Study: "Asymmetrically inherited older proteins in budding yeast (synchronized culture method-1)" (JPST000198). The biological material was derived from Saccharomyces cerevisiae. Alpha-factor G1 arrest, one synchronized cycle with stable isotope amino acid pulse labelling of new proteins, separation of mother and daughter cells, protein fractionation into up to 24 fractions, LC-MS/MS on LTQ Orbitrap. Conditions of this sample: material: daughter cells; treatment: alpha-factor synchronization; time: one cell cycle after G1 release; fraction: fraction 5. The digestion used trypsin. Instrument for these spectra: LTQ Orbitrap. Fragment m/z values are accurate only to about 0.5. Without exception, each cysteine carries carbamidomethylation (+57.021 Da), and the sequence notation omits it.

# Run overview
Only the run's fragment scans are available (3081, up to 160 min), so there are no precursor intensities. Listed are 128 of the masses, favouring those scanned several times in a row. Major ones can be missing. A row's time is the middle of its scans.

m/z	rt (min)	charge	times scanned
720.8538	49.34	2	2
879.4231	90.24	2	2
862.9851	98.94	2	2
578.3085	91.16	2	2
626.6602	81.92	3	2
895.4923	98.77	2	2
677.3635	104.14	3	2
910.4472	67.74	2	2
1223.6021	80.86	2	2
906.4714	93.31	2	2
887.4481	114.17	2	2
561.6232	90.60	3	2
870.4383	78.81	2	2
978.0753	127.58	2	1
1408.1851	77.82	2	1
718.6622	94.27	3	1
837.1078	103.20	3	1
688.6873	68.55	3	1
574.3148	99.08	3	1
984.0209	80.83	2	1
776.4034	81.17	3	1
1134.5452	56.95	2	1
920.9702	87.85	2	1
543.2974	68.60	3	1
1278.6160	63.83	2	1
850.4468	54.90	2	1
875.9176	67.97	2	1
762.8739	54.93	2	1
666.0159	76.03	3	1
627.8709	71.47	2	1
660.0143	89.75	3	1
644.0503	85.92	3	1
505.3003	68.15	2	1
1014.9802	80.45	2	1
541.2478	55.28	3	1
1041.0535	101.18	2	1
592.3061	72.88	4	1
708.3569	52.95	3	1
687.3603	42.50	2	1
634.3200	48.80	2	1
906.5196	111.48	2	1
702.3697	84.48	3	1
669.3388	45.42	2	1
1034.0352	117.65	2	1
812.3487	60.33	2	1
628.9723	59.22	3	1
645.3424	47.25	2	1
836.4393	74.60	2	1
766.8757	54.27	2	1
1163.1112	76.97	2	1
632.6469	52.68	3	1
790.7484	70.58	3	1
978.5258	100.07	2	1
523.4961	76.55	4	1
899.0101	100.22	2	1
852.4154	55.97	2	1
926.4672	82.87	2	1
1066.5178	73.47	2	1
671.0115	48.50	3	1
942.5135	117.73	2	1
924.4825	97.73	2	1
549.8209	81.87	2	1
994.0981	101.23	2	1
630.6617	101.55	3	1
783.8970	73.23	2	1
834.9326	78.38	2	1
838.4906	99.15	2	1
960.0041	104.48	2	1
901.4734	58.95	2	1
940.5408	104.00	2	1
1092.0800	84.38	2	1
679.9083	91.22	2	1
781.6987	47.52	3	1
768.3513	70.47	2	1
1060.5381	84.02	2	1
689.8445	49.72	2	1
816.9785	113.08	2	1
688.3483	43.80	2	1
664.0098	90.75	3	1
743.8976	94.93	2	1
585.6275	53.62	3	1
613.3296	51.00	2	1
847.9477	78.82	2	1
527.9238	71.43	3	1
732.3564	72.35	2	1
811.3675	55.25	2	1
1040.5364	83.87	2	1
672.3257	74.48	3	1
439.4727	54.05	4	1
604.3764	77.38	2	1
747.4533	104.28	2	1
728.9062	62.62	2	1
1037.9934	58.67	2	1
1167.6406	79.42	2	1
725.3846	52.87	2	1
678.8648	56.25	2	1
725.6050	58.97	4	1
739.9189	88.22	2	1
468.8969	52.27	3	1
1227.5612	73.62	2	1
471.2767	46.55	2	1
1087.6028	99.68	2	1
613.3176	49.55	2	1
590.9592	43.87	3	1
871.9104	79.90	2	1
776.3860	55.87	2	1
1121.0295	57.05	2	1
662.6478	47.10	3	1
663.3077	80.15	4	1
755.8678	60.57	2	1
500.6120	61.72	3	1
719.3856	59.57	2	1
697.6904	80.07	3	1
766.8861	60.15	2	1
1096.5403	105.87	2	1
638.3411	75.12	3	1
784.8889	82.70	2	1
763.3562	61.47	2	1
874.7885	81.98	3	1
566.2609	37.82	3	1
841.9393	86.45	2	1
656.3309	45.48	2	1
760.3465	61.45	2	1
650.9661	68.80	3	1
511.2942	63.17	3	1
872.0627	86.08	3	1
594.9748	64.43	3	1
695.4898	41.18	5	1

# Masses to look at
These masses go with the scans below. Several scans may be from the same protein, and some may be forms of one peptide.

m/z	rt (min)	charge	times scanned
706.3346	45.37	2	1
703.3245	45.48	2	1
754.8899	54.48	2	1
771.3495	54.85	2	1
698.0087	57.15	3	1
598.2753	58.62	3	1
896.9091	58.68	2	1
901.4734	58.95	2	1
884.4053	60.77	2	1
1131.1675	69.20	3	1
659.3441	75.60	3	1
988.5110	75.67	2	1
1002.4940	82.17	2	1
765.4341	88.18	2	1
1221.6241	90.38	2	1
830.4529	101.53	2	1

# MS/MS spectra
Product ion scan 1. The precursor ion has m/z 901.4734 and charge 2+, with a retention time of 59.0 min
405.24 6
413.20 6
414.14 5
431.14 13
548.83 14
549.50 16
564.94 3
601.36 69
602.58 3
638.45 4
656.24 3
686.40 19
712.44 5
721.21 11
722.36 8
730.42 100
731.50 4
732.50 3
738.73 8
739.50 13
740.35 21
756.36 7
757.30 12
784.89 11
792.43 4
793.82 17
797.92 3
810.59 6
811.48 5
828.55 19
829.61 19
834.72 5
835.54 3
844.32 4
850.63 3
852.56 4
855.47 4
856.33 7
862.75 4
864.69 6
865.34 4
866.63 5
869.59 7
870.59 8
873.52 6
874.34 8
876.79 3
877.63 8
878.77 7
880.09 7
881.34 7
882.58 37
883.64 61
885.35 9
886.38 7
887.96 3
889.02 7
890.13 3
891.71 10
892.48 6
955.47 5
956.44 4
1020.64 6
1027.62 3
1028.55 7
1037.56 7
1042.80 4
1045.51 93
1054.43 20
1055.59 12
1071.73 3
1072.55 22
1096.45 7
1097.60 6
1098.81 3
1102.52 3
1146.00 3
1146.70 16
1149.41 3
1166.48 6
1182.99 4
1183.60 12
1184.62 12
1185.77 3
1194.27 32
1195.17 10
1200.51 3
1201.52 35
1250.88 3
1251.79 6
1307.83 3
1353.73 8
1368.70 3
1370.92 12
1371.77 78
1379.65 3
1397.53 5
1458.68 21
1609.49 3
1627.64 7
Leading candidate: NTQSPQTPLVEPVTER[+6.0201] - 0.98
Peak identities:
y9: 1045.51
y12: 1371.77
b7-NH3: 740.35
y13: 1458.68
y12^2+: 686.40
y14^2+: 793.82
y10: 1146.70
b4: 431.14
b7: 757.30
y14-H2O^2+: 784.89
y12-H2O: 1353.73
y9-NH3: 1028.55
b4-H2O: 413.20
b6: 656.24
y9-H2O: 1027.62

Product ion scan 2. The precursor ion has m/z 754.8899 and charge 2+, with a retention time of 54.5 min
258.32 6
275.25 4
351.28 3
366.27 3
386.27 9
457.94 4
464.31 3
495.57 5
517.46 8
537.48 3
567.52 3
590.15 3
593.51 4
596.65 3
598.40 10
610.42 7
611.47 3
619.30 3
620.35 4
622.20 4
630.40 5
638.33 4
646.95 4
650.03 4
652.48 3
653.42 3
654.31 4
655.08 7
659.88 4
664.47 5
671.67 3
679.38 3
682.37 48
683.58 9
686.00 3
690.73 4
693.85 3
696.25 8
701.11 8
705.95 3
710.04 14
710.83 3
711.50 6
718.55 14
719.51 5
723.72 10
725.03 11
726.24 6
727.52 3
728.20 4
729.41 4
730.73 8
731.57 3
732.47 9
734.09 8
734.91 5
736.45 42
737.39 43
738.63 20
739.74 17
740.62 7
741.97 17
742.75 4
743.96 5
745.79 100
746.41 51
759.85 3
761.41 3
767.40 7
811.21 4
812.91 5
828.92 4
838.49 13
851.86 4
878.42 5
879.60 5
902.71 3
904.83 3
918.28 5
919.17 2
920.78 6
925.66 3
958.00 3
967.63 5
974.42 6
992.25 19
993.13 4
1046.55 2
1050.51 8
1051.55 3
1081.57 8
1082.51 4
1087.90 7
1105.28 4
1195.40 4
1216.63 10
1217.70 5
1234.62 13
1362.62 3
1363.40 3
Leading candidate: EALNNEAHILEQK - 0.99
Peak identities:
p-H2O^2+: 745.79
b9: 992.25
y7: 838.49
b11: 1234.62
b11-H2O: 1216.63
y10^2+: 598.40
y3-H2O: 386.27
y4: 517.46
y9: 1081.57
y6: 767.40
b9-H2O: 974.42
y5: 630.40
y8: 967.63
b9 isotope: 993.13
b6-NH3: 654.31
y2: 275.25
y9 isotope: 1082.51

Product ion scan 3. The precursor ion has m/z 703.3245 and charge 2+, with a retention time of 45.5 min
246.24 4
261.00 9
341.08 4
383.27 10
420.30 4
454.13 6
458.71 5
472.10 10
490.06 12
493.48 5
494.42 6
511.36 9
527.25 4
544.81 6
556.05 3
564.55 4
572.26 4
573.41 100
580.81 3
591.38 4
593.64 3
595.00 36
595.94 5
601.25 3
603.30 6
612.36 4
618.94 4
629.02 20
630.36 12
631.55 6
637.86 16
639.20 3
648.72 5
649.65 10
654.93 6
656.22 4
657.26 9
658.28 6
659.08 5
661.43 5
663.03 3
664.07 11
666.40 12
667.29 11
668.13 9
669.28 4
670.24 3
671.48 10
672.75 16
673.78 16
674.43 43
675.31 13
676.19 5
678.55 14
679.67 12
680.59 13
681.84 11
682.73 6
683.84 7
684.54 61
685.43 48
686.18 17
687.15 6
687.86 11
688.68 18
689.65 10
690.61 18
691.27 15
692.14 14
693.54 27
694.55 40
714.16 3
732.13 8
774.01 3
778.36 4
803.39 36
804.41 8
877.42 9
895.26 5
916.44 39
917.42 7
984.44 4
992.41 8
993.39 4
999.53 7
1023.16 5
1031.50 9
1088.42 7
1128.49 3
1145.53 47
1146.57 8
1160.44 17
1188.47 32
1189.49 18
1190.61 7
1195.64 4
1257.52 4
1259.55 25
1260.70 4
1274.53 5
Leading candidate: MEGGDLEYQHVK - 0.99
Peak identities:
y10^2+: 573.41
y10: 1145.53
y5: 674.43
p-H2O^2+: 694.55
y7: 916.44
y6: 803.39
b11: 1259.55
b10: 1160.44
y11^2+: 637.86
y5 isotope: 675.31
b5: 490.06
b11^2+: 630.36
y3: 383.27
b5-H2O: 472.10
b2: 261.00
y4: 511.36
y8: 1031.50
y5-NH3: 657.26
y6 isotope: 804.41
y10 isotope: 1146.57
y9: 1088.42
y7 isotope: 917.42
y9^2+: 544.81
b6: 603.30
y7^2+: 458.71
y11: 1274.53
b8: 895.26
b11 isotope: 1260.70
y11-NH3: 1257.52
y2: 246.24
y10-NH3: 1128.49

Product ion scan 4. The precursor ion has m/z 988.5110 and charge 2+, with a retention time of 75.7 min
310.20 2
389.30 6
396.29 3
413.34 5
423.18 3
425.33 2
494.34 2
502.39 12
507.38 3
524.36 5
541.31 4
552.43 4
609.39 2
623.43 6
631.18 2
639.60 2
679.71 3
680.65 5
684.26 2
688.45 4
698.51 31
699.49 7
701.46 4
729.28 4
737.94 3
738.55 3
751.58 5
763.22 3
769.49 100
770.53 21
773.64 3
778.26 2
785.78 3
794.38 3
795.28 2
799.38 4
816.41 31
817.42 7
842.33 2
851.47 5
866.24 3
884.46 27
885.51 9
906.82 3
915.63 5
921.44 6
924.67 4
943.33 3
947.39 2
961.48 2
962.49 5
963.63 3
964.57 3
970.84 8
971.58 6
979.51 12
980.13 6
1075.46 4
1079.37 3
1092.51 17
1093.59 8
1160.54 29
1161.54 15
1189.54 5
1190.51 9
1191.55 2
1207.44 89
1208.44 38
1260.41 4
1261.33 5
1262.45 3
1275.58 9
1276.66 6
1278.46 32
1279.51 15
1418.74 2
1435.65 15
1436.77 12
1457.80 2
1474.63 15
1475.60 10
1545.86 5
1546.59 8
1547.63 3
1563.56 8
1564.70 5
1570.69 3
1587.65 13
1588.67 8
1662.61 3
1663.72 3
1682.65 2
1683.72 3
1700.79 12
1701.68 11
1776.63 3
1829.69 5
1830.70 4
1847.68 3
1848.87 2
Leading candidate: KANVQCDYIDAPVLLEK - 0.99
Peak identities:
y7: 769.49
b10: 1207.44
b10 isotope: 1208.44
b11: 1278.46
y6: 698.51
b7: 816.41
y10: 1160.54
y8: 884.46
y7 isotope: 770.53
b9: 1092.51
y10 isotope: 1161.54
b11 isotope: 1279.51
y12: 1435.65
b13: 1474.63
b14: 1587.65
y4: 502.39
y12 isotope: 1436.77
b15: 1700.79
b15 isotope: 1701.68
b13 isotope: 1475.60
b10-NH3: 1190.51
y8 isotope: 885.51
y11: 1275.58
b9 isotope: 1093.59
y13: 1563.56
y13-NH3: 1546.59
b14 isotope: 1588.67
y6 isotope: 699.49
b7 isotope: 817.42
y3: 389.30
y11 isotope: 1276.66
y13 isotope: 1564.70
b5-NH3: 524.36
b10-H2O: 1189.54
b4: 413.34
b6: 701.46
b11-H2O: 1260.41
b5: 541.31
b7-NH3: 799.38
b9-NH3: 1075.46
y13-NH3 isotope: 1547.63
b4-NH3: 396.29
b15-NH3: 1683.72
b14-NH3: 1570.69
b15-H2O: 1682.65
b10-NH3 isotope: 1191.55
b8-H2O: 961.48
b6-NH3: 684.26

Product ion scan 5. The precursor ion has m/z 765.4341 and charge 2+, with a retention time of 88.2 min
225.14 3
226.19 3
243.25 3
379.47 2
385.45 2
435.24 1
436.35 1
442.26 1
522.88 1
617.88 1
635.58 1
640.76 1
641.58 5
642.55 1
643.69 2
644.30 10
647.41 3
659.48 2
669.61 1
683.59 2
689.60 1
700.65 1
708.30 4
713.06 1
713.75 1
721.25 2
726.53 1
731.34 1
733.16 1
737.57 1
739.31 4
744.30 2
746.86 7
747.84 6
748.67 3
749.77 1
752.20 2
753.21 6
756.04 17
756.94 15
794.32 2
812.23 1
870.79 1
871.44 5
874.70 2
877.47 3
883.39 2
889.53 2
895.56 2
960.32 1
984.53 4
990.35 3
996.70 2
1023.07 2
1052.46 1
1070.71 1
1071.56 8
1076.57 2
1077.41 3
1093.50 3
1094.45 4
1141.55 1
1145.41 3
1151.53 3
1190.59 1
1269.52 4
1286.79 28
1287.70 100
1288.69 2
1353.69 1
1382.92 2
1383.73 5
Leading candidate: NK[+6.0201]PLSIDDFDLLK[+6.0201] - 0.99
Peak identities:
p-H2O^2+: 756.04
y9: 1071.56
y8: 984.53
y6-NH3: 739.31
b10: 1151.53
b8: 889.53

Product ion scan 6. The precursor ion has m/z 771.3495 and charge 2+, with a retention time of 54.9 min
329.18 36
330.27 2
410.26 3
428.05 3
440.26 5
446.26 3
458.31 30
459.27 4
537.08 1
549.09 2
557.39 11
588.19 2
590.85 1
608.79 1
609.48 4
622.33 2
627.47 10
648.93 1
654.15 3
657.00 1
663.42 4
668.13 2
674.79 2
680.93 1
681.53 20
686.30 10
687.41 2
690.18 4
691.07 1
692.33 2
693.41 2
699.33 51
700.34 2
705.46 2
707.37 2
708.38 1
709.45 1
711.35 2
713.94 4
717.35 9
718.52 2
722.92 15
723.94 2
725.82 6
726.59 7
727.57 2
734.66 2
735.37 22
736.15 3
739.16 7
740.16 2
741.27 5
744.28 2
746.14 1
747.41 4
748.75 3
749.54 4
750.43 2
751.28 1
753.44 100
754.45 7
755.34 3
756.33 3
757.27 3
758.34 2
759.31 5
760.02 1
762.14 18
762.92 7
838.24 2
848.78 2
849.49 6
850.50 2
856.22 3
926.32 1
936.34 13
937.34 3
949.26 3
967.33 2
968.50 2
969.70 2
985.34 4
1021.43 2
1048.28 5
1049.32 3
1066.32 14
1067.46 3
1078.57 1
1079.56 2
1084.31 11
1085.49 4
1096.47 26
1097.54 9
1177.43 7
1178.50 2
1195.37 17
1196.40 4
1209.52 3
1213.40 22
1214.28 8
Leading candidate: ASSSICSYEVEPGR - 0.99
Peak identities:
y3: 329.18
y4: 458.31
y9: 1096.47
b11: 1213.40
p-H2O^2+: 762.14
b11-H2O: 1195.37
b10-H2O: 1066.32
y8: 936.34
y5: 557.39
b10: 1084.31
y6: 686.30
y9 isotope: 1097.54
b11 isotope: 1214.28
y7: 849.49
y4-H2O: 440.26
b11-H2O isotope: 1196.40
y4 isotope: 459.27
b10 isotope: 1085.49
b9: 985.34
b8: 856.22
b5-H2O: 428.05
y10: 1209.52
b5: 446.26
y8 isotope: 937.34
b10-H2O isotope: 1067.46
b6-H2O: 588.19
b9-H2O: 967.33
y6 isotope: 687.41
y7 isotope: 850.50

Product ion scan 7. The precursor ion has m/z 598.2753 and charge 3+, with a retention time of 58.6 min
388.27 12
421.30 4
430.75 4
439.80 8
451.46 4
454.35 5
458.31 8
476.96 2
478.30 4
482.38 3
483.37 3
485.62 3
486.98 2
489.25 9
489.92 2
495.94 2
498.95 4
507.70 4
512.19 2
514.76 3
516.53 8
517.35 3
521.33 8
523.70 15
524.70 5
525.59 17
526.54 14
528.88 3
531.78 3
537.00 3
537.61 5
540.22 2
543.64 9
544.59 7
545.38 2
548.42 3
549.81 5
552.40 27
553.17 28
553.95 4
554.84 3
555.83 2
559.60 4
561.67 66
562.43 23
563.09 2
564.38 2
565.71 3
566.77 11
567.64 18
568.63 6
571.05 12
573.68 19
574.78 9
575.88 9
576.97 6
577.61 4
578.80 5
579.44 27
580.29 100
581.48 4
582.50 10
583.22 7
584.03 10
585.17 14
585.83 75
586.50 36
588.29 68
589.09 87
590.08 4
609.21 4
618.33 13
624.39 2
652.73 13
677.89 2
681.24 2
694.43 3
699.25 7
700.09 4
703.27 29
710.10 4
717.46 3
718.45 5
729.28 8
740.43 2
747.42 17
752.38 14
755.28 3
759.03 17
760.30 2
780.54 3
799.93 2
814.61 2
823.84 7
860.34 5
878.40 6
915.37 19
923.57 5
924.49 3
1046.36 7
Leading candidate: KEYPYAYMEETPGSK - 0.99
Peak identities:
b9^2+: 588.29
b11^2+: 703.27
b9-H2O^2+: 579.44
b7: 915.37
y7: 747.42
b8^2+: 523.70
b6: 752.38
b10^2+: 652.73
y6: 618.33
y4: 388.27
y5: 489.25
y8^2+: 439.80
y8: 878.40
b3: 421.30

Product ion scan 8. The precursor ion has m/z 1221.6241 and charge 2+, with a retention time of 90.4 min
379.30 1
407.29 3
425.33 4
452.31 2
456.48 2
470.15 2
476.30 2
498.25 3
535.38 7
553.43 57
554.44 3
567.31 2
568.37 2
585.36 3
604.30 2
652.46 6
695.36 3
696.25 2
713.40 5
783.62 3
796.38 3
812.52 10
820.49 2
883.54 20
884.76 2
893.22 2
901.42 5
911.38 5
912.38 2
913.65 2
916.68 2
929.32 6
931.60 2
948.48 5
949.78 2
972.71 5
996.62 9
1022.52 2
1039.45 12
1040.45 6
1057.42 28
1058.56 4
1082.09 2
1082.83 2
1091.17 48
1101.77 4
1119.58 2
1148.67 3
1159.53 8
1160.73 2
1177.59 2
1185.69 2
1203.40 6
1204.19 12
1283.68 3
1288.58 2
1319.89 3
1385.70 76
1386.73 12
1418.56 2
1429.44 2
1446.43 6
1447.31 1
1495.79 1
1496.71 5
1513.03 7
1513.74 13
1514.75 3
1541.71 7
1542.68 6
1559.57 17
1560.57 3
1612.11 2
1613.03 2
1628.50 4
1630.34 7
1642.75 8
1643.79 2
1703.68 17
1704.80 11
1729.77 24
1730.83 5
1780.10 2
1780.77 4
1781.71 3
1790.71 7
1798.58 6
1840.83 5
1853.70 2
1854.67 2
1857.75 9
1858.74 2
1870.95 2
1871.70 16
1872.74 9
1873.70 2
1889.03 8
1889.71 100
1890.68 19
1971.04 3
Leading candidate: CTPLLQSEQPEYIACVPPVIK - 0.99
Peak identities:
b16: 1889.71
y12: 1385.70
y5: 553.43
y19^2+: 1091.17
b9: 1057.42
y15: 1729.77
y8: 883.54
b16 isotope: 1890.68
b13: 1559.57
b16-H2O: 1871.70
y13: 1513.74
b9-H2O: 1039.45
y12 isotope: 1386.73
y7: 812.52
y9: 996.62
y16: 1857.75
y14: 1642.75
y10: 1159.53
b13-H2O: 1541.71
b15: 1790.71
y5-H2O: 535.38
b12: 1446.43
y6: 652.46
b8: 929.32
a8: 901.42
y16-NH3: 1840.83
b8-H2O: 911.38
b6: 713.40
y13-NH3: 1496.71
y15 isotope: 1730.83
b9 isotope: 1058.56
y13 isotope: 1514.75
b5: 585.36
b13 isotope: 1560.57
y5 isotope: 554.44
y17: 1971.04
b11: 1283.68
b6-H2O: 695.36
a12: 1418.56
y14 isotope: 1643.79
y16 isotope: 1858.74
b12 isotope: 1447.31

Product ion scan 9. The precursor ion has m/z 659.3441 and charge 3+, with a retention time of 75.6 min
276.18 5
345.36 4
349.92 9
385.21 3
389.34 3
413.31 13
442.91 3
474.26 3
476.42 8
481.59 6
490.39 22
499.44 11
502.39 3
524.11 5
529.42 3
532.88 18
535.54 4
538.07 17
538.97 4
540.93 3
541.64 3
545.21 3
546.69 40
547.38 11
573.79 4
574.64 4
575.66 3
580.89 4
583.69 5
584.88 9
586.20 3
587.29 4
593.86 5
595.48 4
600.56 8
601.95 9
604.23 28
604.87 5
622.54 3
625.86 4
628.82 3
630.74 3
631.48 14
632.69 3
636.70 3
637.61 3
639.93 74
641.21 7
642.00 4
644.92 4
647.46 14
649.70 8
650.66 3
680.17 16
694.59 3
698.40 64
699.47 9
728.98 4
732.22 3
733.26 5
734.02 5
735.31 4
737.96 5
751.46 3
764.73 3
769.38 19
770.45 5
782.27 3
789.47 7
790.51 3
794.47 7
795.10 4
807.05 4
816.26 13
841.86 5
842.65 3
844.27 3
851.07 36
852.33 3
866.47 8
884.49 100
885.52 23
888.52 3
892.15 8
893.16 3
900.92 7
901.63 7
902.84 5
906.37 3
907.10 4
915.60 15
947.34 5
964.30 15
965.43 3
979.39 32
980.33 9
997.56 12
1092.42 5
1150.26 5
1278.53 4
The same neutral mass as scan 4, in a different charge state and at about the same time. Shared peaks include scan 4's b4, b7, b9, b11, y6, y7 and y8.
Leading candidate: KANVQCDYIDAPVLLEK - 0.99
Peak identities:
y8: 884.49
b11^2+: 639.93
y6: 698.40
b9^2+: 546.69
b15^2+: 851.07
b8: 979.39
b10^2+: 604.23
y8 isotope: 885.52
b8^2+ or y9-H2O^2+: 490.39
y7: 769.38
b16^2+ or y16-H2O^2+: 915.60
b4: 413.31
b7: 816.26
y9: 997.56
y9^2+: 499.44
y6^2+: 349.92
b8 isotope: 980.33
y6 isotope: 699.47
y8-H2O: 866.47
b14^2+: 794.47
y2: 276.18
b13^2+: 737.96
y7 isotope: 770.45
b9: 1092.42
y10^2+: 580.89
b11: 1278.53
y7-H2O: 751.46

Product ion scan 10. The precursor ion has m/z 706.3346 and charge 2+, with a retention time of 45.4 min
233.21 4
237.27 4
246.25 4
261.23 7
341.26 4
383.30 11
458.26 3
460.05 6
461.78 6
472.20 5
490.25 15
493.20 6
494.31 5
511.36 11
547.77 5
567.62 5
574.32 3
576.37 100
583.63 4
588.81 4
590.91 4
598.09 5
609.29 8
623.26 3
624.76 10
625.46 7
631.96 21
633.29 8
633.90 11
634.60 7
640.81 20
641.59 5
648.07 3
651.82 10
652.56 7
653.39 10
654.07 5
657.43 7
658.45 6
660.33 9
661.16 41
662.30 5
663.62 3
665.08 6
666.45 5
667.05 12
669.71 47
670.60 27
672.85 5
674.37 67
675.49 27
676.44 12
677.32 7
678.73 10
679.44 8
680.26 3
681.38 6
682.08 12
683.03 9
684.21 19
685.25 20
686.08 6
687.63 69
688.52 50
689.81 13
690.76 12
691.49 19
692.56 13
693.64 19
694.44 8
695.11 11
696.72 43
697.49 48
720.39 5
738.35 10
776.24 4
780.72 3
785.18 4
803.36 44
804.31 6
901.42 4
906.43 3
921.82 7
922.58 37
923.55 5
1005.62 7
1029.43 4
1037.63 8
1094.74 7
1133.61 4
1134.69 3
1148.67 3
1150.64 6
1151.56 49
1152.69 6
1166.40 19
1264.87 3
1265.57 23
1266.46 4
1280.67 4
Relative to scan 3, the neutral mass is about 6.02 Da heavier. The peaks in common include scan 3's b2 and b5. Shifted by that mass, divided by the ion's charge: that scan's y7 to 922.58, y8 to 1037.63, y9 to 1094.74, y10 to 1151.56, y10^2+ to 576.37.
Leading candidate: MEGGDLEYQHVK[+6.0201] - 0.98
Peak identities:
y10^2+: 576.37
y10: 1151.56
p-H2O^2+: 697.49
y7: 922.58
y11-H2O^2+: 631.96
y11^2+: 640.81
b5: 490.25
y8: 1037.63
y9: 1094.74
b2: 261.23
y10 isotope: 1152.69
b5-H2O: 472.20
y7 isotope: 923.55
y11: 1280.67
y10-H2O: 1133.61
a2: 233.21

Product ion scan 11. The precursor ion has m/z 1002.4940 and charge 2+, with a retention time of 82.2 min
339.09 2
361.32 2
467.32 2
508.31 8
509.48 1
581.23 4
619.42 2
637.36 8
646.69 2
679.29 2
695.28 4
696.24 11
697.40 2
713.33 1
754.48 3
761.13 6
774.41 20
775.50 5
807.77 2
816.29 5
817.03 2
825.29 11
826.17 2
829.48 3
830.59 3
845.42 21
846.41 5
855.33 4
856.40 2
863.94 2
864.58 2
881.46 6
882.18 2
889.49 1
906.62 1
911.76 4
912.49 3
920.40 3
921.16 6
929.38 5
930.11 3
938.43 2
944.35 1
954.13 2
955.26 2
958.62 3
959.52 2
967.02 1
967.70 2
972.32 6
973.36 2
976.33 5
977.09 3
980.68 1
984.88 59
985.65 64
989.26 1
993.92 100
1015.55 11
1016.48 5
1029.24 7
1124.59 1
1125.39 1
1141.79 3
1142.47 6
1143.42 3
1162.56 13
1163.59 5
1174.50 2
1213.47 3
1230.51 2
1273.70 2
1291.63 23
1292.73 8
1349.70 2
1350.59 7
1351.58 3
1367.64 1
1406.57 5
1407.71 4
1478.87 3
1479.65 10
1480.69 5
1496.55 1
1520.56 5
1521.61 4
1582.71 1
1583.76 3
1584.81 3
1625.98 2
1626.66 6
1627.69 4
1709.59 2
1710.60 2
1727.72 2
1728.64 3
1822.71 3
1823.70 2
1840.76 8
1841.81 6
Leading candidate: QNIQNDEFGLAHEFTIK - 0.99
Peak identities:
y11: 1291.63
y7: 845.42
y6: 774.41
y10: 1162.56
b6-NH3: 696.24
y9: 1015.55
b7-NH3: 825.29
b13-NH3: 1479.65
y4: 508.31
y11 isotope: 1292.73
b16-NH3: 1840.76
y5: 637.36
b12-NH3: 1350.59
b14-NH3: 1626.66
b8-NH3: 972.32
y15^2+: 881.46
b16-NH3 isotope: 1841.81
b10-NH3: 1142.47
y7 isotope: 846.41
y10 isotope: 1163.59
y6 isotope: 775.50
b13-NH3 isotope: 1480.69
y9 isotope: 1016.48
b6-H2O: 695.28
b14-NH3 isotope: 1627.69
b5-NH3: 581.23
b12-NH3 isotope: 1351.58
y8: 958.62
b15-NH3 isotope: 1728.64
b11-NH3: 1213.47
b10-NH3 isotope: 1143.42
b15-NH3: 1727.72
y3: 361.32
b7-NH3 isotope: 826.17
b8-NH3 isotope: 973.36
y8 isotope: 959.52
b11: 1230.51
b6-NH3 isotope: 697.40
b12: 1367.64
y4 isotope: 509.48

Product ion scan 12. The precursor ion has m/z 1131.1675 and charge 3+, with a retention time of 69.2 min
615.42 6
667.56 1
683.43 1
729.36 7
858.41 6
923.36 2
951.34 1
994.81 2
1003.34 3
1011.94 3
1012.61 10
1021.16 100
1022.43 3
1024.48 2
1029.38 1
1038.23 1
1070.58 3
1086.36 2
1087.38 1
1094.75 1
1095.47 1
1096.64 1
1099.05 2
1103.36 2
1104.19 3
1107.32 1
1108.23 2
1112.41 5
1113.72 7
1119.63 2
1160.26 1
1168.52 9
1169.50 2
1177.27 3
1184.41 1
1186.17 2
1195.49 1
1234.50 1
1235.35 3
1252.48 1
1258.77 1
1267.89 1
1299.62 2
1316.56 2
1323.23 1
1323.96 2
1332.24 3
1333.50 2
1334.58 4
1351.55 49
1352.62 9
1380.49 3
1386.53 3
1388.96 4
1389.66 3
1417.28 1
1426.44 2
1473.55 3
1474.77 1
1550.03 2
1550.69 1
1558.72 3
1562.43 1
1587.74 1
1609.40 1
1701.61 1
Leading candidate: KGGNSDSNYTNGGVPNQNNSSMFYENPEITR - 0.99
Peak identities:
y17^2+: 1021.16
b14: 1351.55
y17-NH3^2+: 1012.61
y9: 1168.52
b14 isotope: 1352.62
y6: 729.36
y5: 615.42
y7: 858.41
b22^2+: 1112.41
b26^2+: 1388.96
b14-NH3: 1334.58
y17-H2O^2+: 1011.94
y11: 1386.53
y12: 1473.55
y18^2+: 1070.58
b25^2+: 1332.24
b29^2+: 1558.72
y19^2+: 1099.05
b23^2+: 1186.17
y10: 1299.62
b9: 923.36
y9 isotope: 1169.50

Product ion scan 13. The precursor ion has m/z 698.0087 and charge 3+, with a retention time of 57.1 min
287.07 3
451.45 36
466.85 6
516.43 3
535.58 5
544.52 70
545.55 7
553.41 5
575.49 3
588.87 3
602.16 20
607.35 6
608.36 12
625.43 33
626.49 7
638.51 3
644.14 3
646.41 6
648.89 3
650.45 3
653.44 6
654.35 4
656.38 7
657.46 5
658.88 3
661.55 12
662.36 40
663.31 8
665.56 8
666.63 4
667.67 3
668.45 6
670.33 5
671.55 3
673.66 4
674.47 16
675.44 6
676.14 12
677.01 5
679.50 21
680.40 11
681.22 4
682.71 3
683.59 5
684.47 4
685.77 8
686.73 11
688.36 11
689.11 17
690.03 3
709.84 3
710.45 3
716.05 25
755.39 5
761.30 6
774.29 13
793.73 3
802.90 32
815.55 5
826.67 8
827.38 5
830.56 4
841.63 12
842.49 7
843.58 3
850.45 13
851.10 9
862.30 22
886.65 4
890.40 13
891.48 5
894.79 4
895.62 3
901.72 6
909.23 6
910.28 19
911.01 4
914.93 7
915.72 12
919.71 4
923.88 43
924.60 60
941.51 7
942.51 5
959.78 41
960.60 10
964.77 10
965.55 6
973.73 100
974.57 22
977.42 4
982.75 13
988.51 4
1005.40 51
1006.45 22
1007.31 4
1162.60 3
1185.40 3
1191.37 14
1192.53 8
Leading candidate: FRENDVEDGEARPPSFVK - 0.99
Peak identities:
b17^2+: 973.73
y10^2+: 544.52
b8: 1005.40
b16^2+: 923.88
b5: 662.36
y8^2+: 451.45
y13^2+: 716.05
b8 isotope: 1006.45
y11^2+: 602.16
y6: 674.47
b10: 1191.37
b15^2+: 850.45
b7: 890.40
b15-H2O^2+: 841.63
b10 isotope: 1192.53
b5 isotope: 663.31
y6-H2O: 656.38
b6: 761.30
y6 isotope: 675.44
b7 isotope: 891.48

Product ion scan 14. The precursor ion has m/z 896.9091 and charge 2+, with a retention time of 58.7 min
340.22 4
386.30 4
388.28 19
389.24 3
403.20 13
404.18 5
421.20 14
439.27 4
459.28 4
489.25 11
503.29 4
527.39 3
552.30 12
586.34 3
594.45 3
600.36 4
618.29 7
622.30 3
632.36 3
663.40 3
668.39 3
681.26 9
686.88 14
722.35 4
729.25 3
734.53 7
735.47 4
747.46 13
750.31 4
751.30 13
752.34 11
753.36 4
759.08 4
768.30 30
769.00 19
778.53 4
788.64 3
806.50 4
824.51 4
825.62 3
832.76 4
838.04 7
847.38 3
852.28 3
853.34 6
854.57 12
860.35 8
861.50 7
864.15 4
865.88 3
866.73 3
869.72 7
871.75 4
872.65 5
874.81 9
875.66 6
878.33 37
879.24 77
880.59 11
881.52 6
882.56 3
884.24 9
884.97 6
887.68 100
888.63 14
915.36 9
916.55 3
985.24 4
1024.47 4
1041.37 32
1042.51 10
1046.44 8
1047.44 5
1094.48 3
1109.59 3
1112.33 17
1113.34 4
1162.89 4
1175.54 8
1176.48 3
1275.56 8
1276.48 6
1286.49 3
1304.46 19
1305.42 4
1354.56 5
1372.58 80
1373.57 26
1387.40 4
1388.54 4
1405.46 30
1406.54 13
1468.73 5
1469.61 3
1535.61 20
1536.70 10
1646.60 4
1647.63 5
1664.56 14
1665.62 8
The same neutral mass as scan 7, in a different charge state and at about the same time. Recurring here: scan 7's b3, b7, y4, y5, y6, y7 and y8.
Leading candidate: KEYPYAYMEETPGSK - 0.99
Peak identities:
p-H2O^2+: 887.68
y12: 1372.58
y8: 878.33
y9: 1041.37
b11: 1405.46
y13^2+: 768.30
y12 isotope: 1373.57
y13: 1535.61
y4: 388.28
b10: 1304.46
y10: 1112.33
b3: 421.20
y14: 1664.56
y12^2+: 686.88
b11 isotope: 1406.54
b3-H2O: 403.20
y7: 747.46
y5: 489.25
y9 isotope: 1042.51
y13 isotope: 1536.70
b7: 915.36
b5: 681.26
y14 isotope: 1665.62
y8-H2O: 860.35
y11: 1275.56
b8: 1046.44
b9: 1175.54
y6: 618.29
b8 isotope: 1047.44
y14-NH3: 1647.63
y12-H2O: 1354.56
b11-H2O: 1387.40
b10 isotope: 1305.42
y10 isotope: 1113.34
b10-H2O: 1286.49
y7-H2O: 729.25
y10-H2O: 1094.48
b9 isotope: 1176.48
b7 isotope: 916.55
y4 isotope: 389.24
b5-H2O: 663.40

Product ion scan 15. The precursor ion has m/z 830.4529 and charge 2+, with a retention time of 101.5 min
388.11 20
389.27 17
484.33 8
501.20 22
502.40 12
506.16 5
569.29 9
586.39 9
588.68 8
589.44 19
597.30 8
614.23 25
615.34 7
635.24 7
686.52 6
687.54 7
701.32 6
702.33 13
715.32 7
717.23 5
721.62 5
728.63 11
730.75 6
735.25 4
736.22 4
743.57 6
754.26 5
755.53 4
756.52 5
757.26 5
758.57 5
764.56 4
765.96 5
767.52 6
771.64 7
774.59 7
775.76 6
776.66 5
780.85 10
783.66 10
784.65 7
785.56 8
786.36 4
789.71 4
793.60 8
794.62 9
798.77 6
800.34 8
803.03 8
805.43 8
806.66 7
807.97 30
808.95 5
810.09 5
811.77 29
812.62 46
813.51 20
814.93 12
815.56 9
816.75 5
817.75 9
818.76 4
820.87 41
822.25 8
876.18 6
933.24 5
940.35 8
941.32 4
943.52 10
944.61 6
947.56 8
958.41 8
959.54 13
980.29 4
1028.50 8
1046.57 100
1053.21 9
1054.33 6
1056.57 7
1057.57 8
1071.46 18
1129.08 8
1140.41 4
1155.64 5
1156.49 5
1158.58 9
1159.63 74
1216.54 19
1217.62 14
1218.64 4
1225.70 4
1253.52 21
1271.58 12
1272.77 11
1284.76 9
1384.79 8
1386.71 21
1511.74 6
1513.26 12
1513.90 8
Leading candidate: CLNIISEQLSILEK - 0.99
Peak identities:
y9: 1046.57
y10: 1159.63
b5: 614.23
b4: 501.20
b11-H2O: 1253.52
y12: 1386.71
b3: 388.11
y5: 589.44
b9: 1071.46
y6: 702.33
y8: 959.54
b11: 1271.58
a5: 586.39
b10: 1158.58
b4-NH3 or y4-H2O: 484.33
b8: 958.41
b5-NH3: 597.30
y9-H2O: 1028.50
b8-H2O: 940.35
b13: 1513.90
b12: 1384.79
b5 isotope: 615.34
b6: 701.32
b10-H2O: 1140.41

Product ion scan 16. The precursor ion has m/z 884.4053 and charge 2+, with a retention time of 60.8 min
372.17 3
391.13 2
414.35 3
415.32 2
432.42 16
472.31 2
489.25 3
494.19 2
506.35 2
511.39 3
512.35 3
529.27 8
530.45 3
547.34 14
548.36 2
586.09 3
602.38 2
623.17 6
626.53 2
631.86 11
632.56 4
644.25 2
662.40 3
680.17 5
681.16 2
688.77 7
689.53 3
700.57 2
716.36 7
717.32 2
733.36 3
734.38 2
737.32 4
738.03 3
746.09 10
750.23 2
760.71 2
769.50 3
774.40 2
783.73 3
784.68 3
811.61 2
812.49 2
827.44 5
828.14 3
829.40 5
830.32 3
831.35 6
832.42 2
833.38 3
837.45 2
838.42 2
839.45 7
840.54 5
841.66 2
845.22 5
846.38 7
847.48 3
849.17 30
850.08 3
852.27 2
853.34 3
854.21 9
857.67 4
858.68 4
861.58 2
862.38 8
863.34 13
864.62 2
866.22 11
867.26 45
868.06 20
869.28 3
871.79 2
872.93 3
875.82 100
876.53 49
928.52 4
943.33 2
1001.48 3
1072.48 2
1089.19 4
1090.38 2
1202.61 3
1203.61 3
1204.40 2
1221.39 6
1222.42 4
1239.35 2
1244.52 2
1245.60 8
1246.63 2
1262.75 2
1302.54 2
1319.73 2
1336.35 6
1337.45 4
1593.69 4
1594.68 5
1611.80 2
Leading candidate: NYNNPFLNEDDTRR - 0.99
Peak identities:
p-H2O^2+: 875.82
y3: 432.42
y4: 547.34
b7: 863.34
y10^2+: 631.86
y12^2+: 746.09
y4-H2O: 529.27
y10-NH3: 1245.60
b7-NH3: 846.38
b11: 1336.35
b10: 1221.39
b13 isotope: 1594.68
b13: 1593.69
b11 isotope: 1337.45
b10 isotope: 1222.42
y5: 662.40
b7-NH3 isotope: 847.48
b6-NH3: 733.36
y4-H2O isotope: 530.45
y8-NH3: 1001.48
b5-NH3: 586.09
b4-NH3: 489.25
y4 isotope: 548.36
y10-NH3 isotope: 1246.63
b6: 750.23
y5-H2O: 644.25
y10-H2O: 1244.52

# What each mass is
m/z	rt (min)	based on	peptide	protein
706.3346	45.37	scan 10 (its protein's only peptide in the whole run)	MEGGDLEYQHVK[+6.0201]	YCR043C (rests on one peptide)
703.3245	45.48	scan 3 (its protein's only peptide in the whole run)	MEGGDLEYQHVK	YCR043C (rests on one peptide)
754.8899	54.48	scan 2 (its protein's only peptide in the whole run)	EALNNEAHILEQK	IOC3 (rests on one peptide)
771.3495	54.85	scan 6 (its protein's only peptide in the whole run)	ASSSICSYEVEPGR	YLL054C (rests on one peptide)
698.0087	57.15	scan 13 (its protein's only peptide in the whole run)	FRENDVEDGEARPPSFVK	BRF1 (rests on one peptide)
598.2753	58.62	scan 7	KEYPYAYMEETPGSK	ILV2
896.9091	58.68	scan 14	KEYPYAYMEETPGSK	ILV2
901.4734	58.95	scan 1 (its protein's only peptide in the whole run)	NTQSPQTPLVEPVTER[+6.0201]	SNU114 (rests on one peptide)
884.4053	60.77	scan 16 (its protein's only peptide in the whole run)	NYNNPFLNEDDTRR	YHR097C (rests on one peptide)
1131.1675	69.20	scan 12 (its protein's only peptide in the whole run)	KGGNSDSNYTNGGVPNQNNSSMFYENPEITR	PBP1 (rests on one peptide)
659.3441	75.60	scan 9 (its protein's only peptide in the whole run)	KANVQCDYIDAPVLLEK	FSH1 (rests on one peptide)
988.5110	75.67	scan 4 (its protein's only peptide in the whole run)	KANVQCDYIDAPVLLEK	FSH1 (rests on one peptide)
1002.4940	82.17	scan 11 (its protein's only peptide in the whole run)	QNIQNDEFGLAHEFTIK	ELP2 (rests on one peptide)
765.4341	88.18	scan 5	NK[+6.0201]PLSIDDFDLLK[+6.0201]	YPK1 (or a close relative)
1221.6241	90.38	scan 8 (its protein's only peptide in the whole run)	CTPLLQSEQPEYIACVPPVIK	ZRT3 (rests on one peptide)
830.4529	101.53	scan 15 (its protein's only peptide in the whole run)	CLNIISEQLSILEK	ATG34 (rests on one peptide)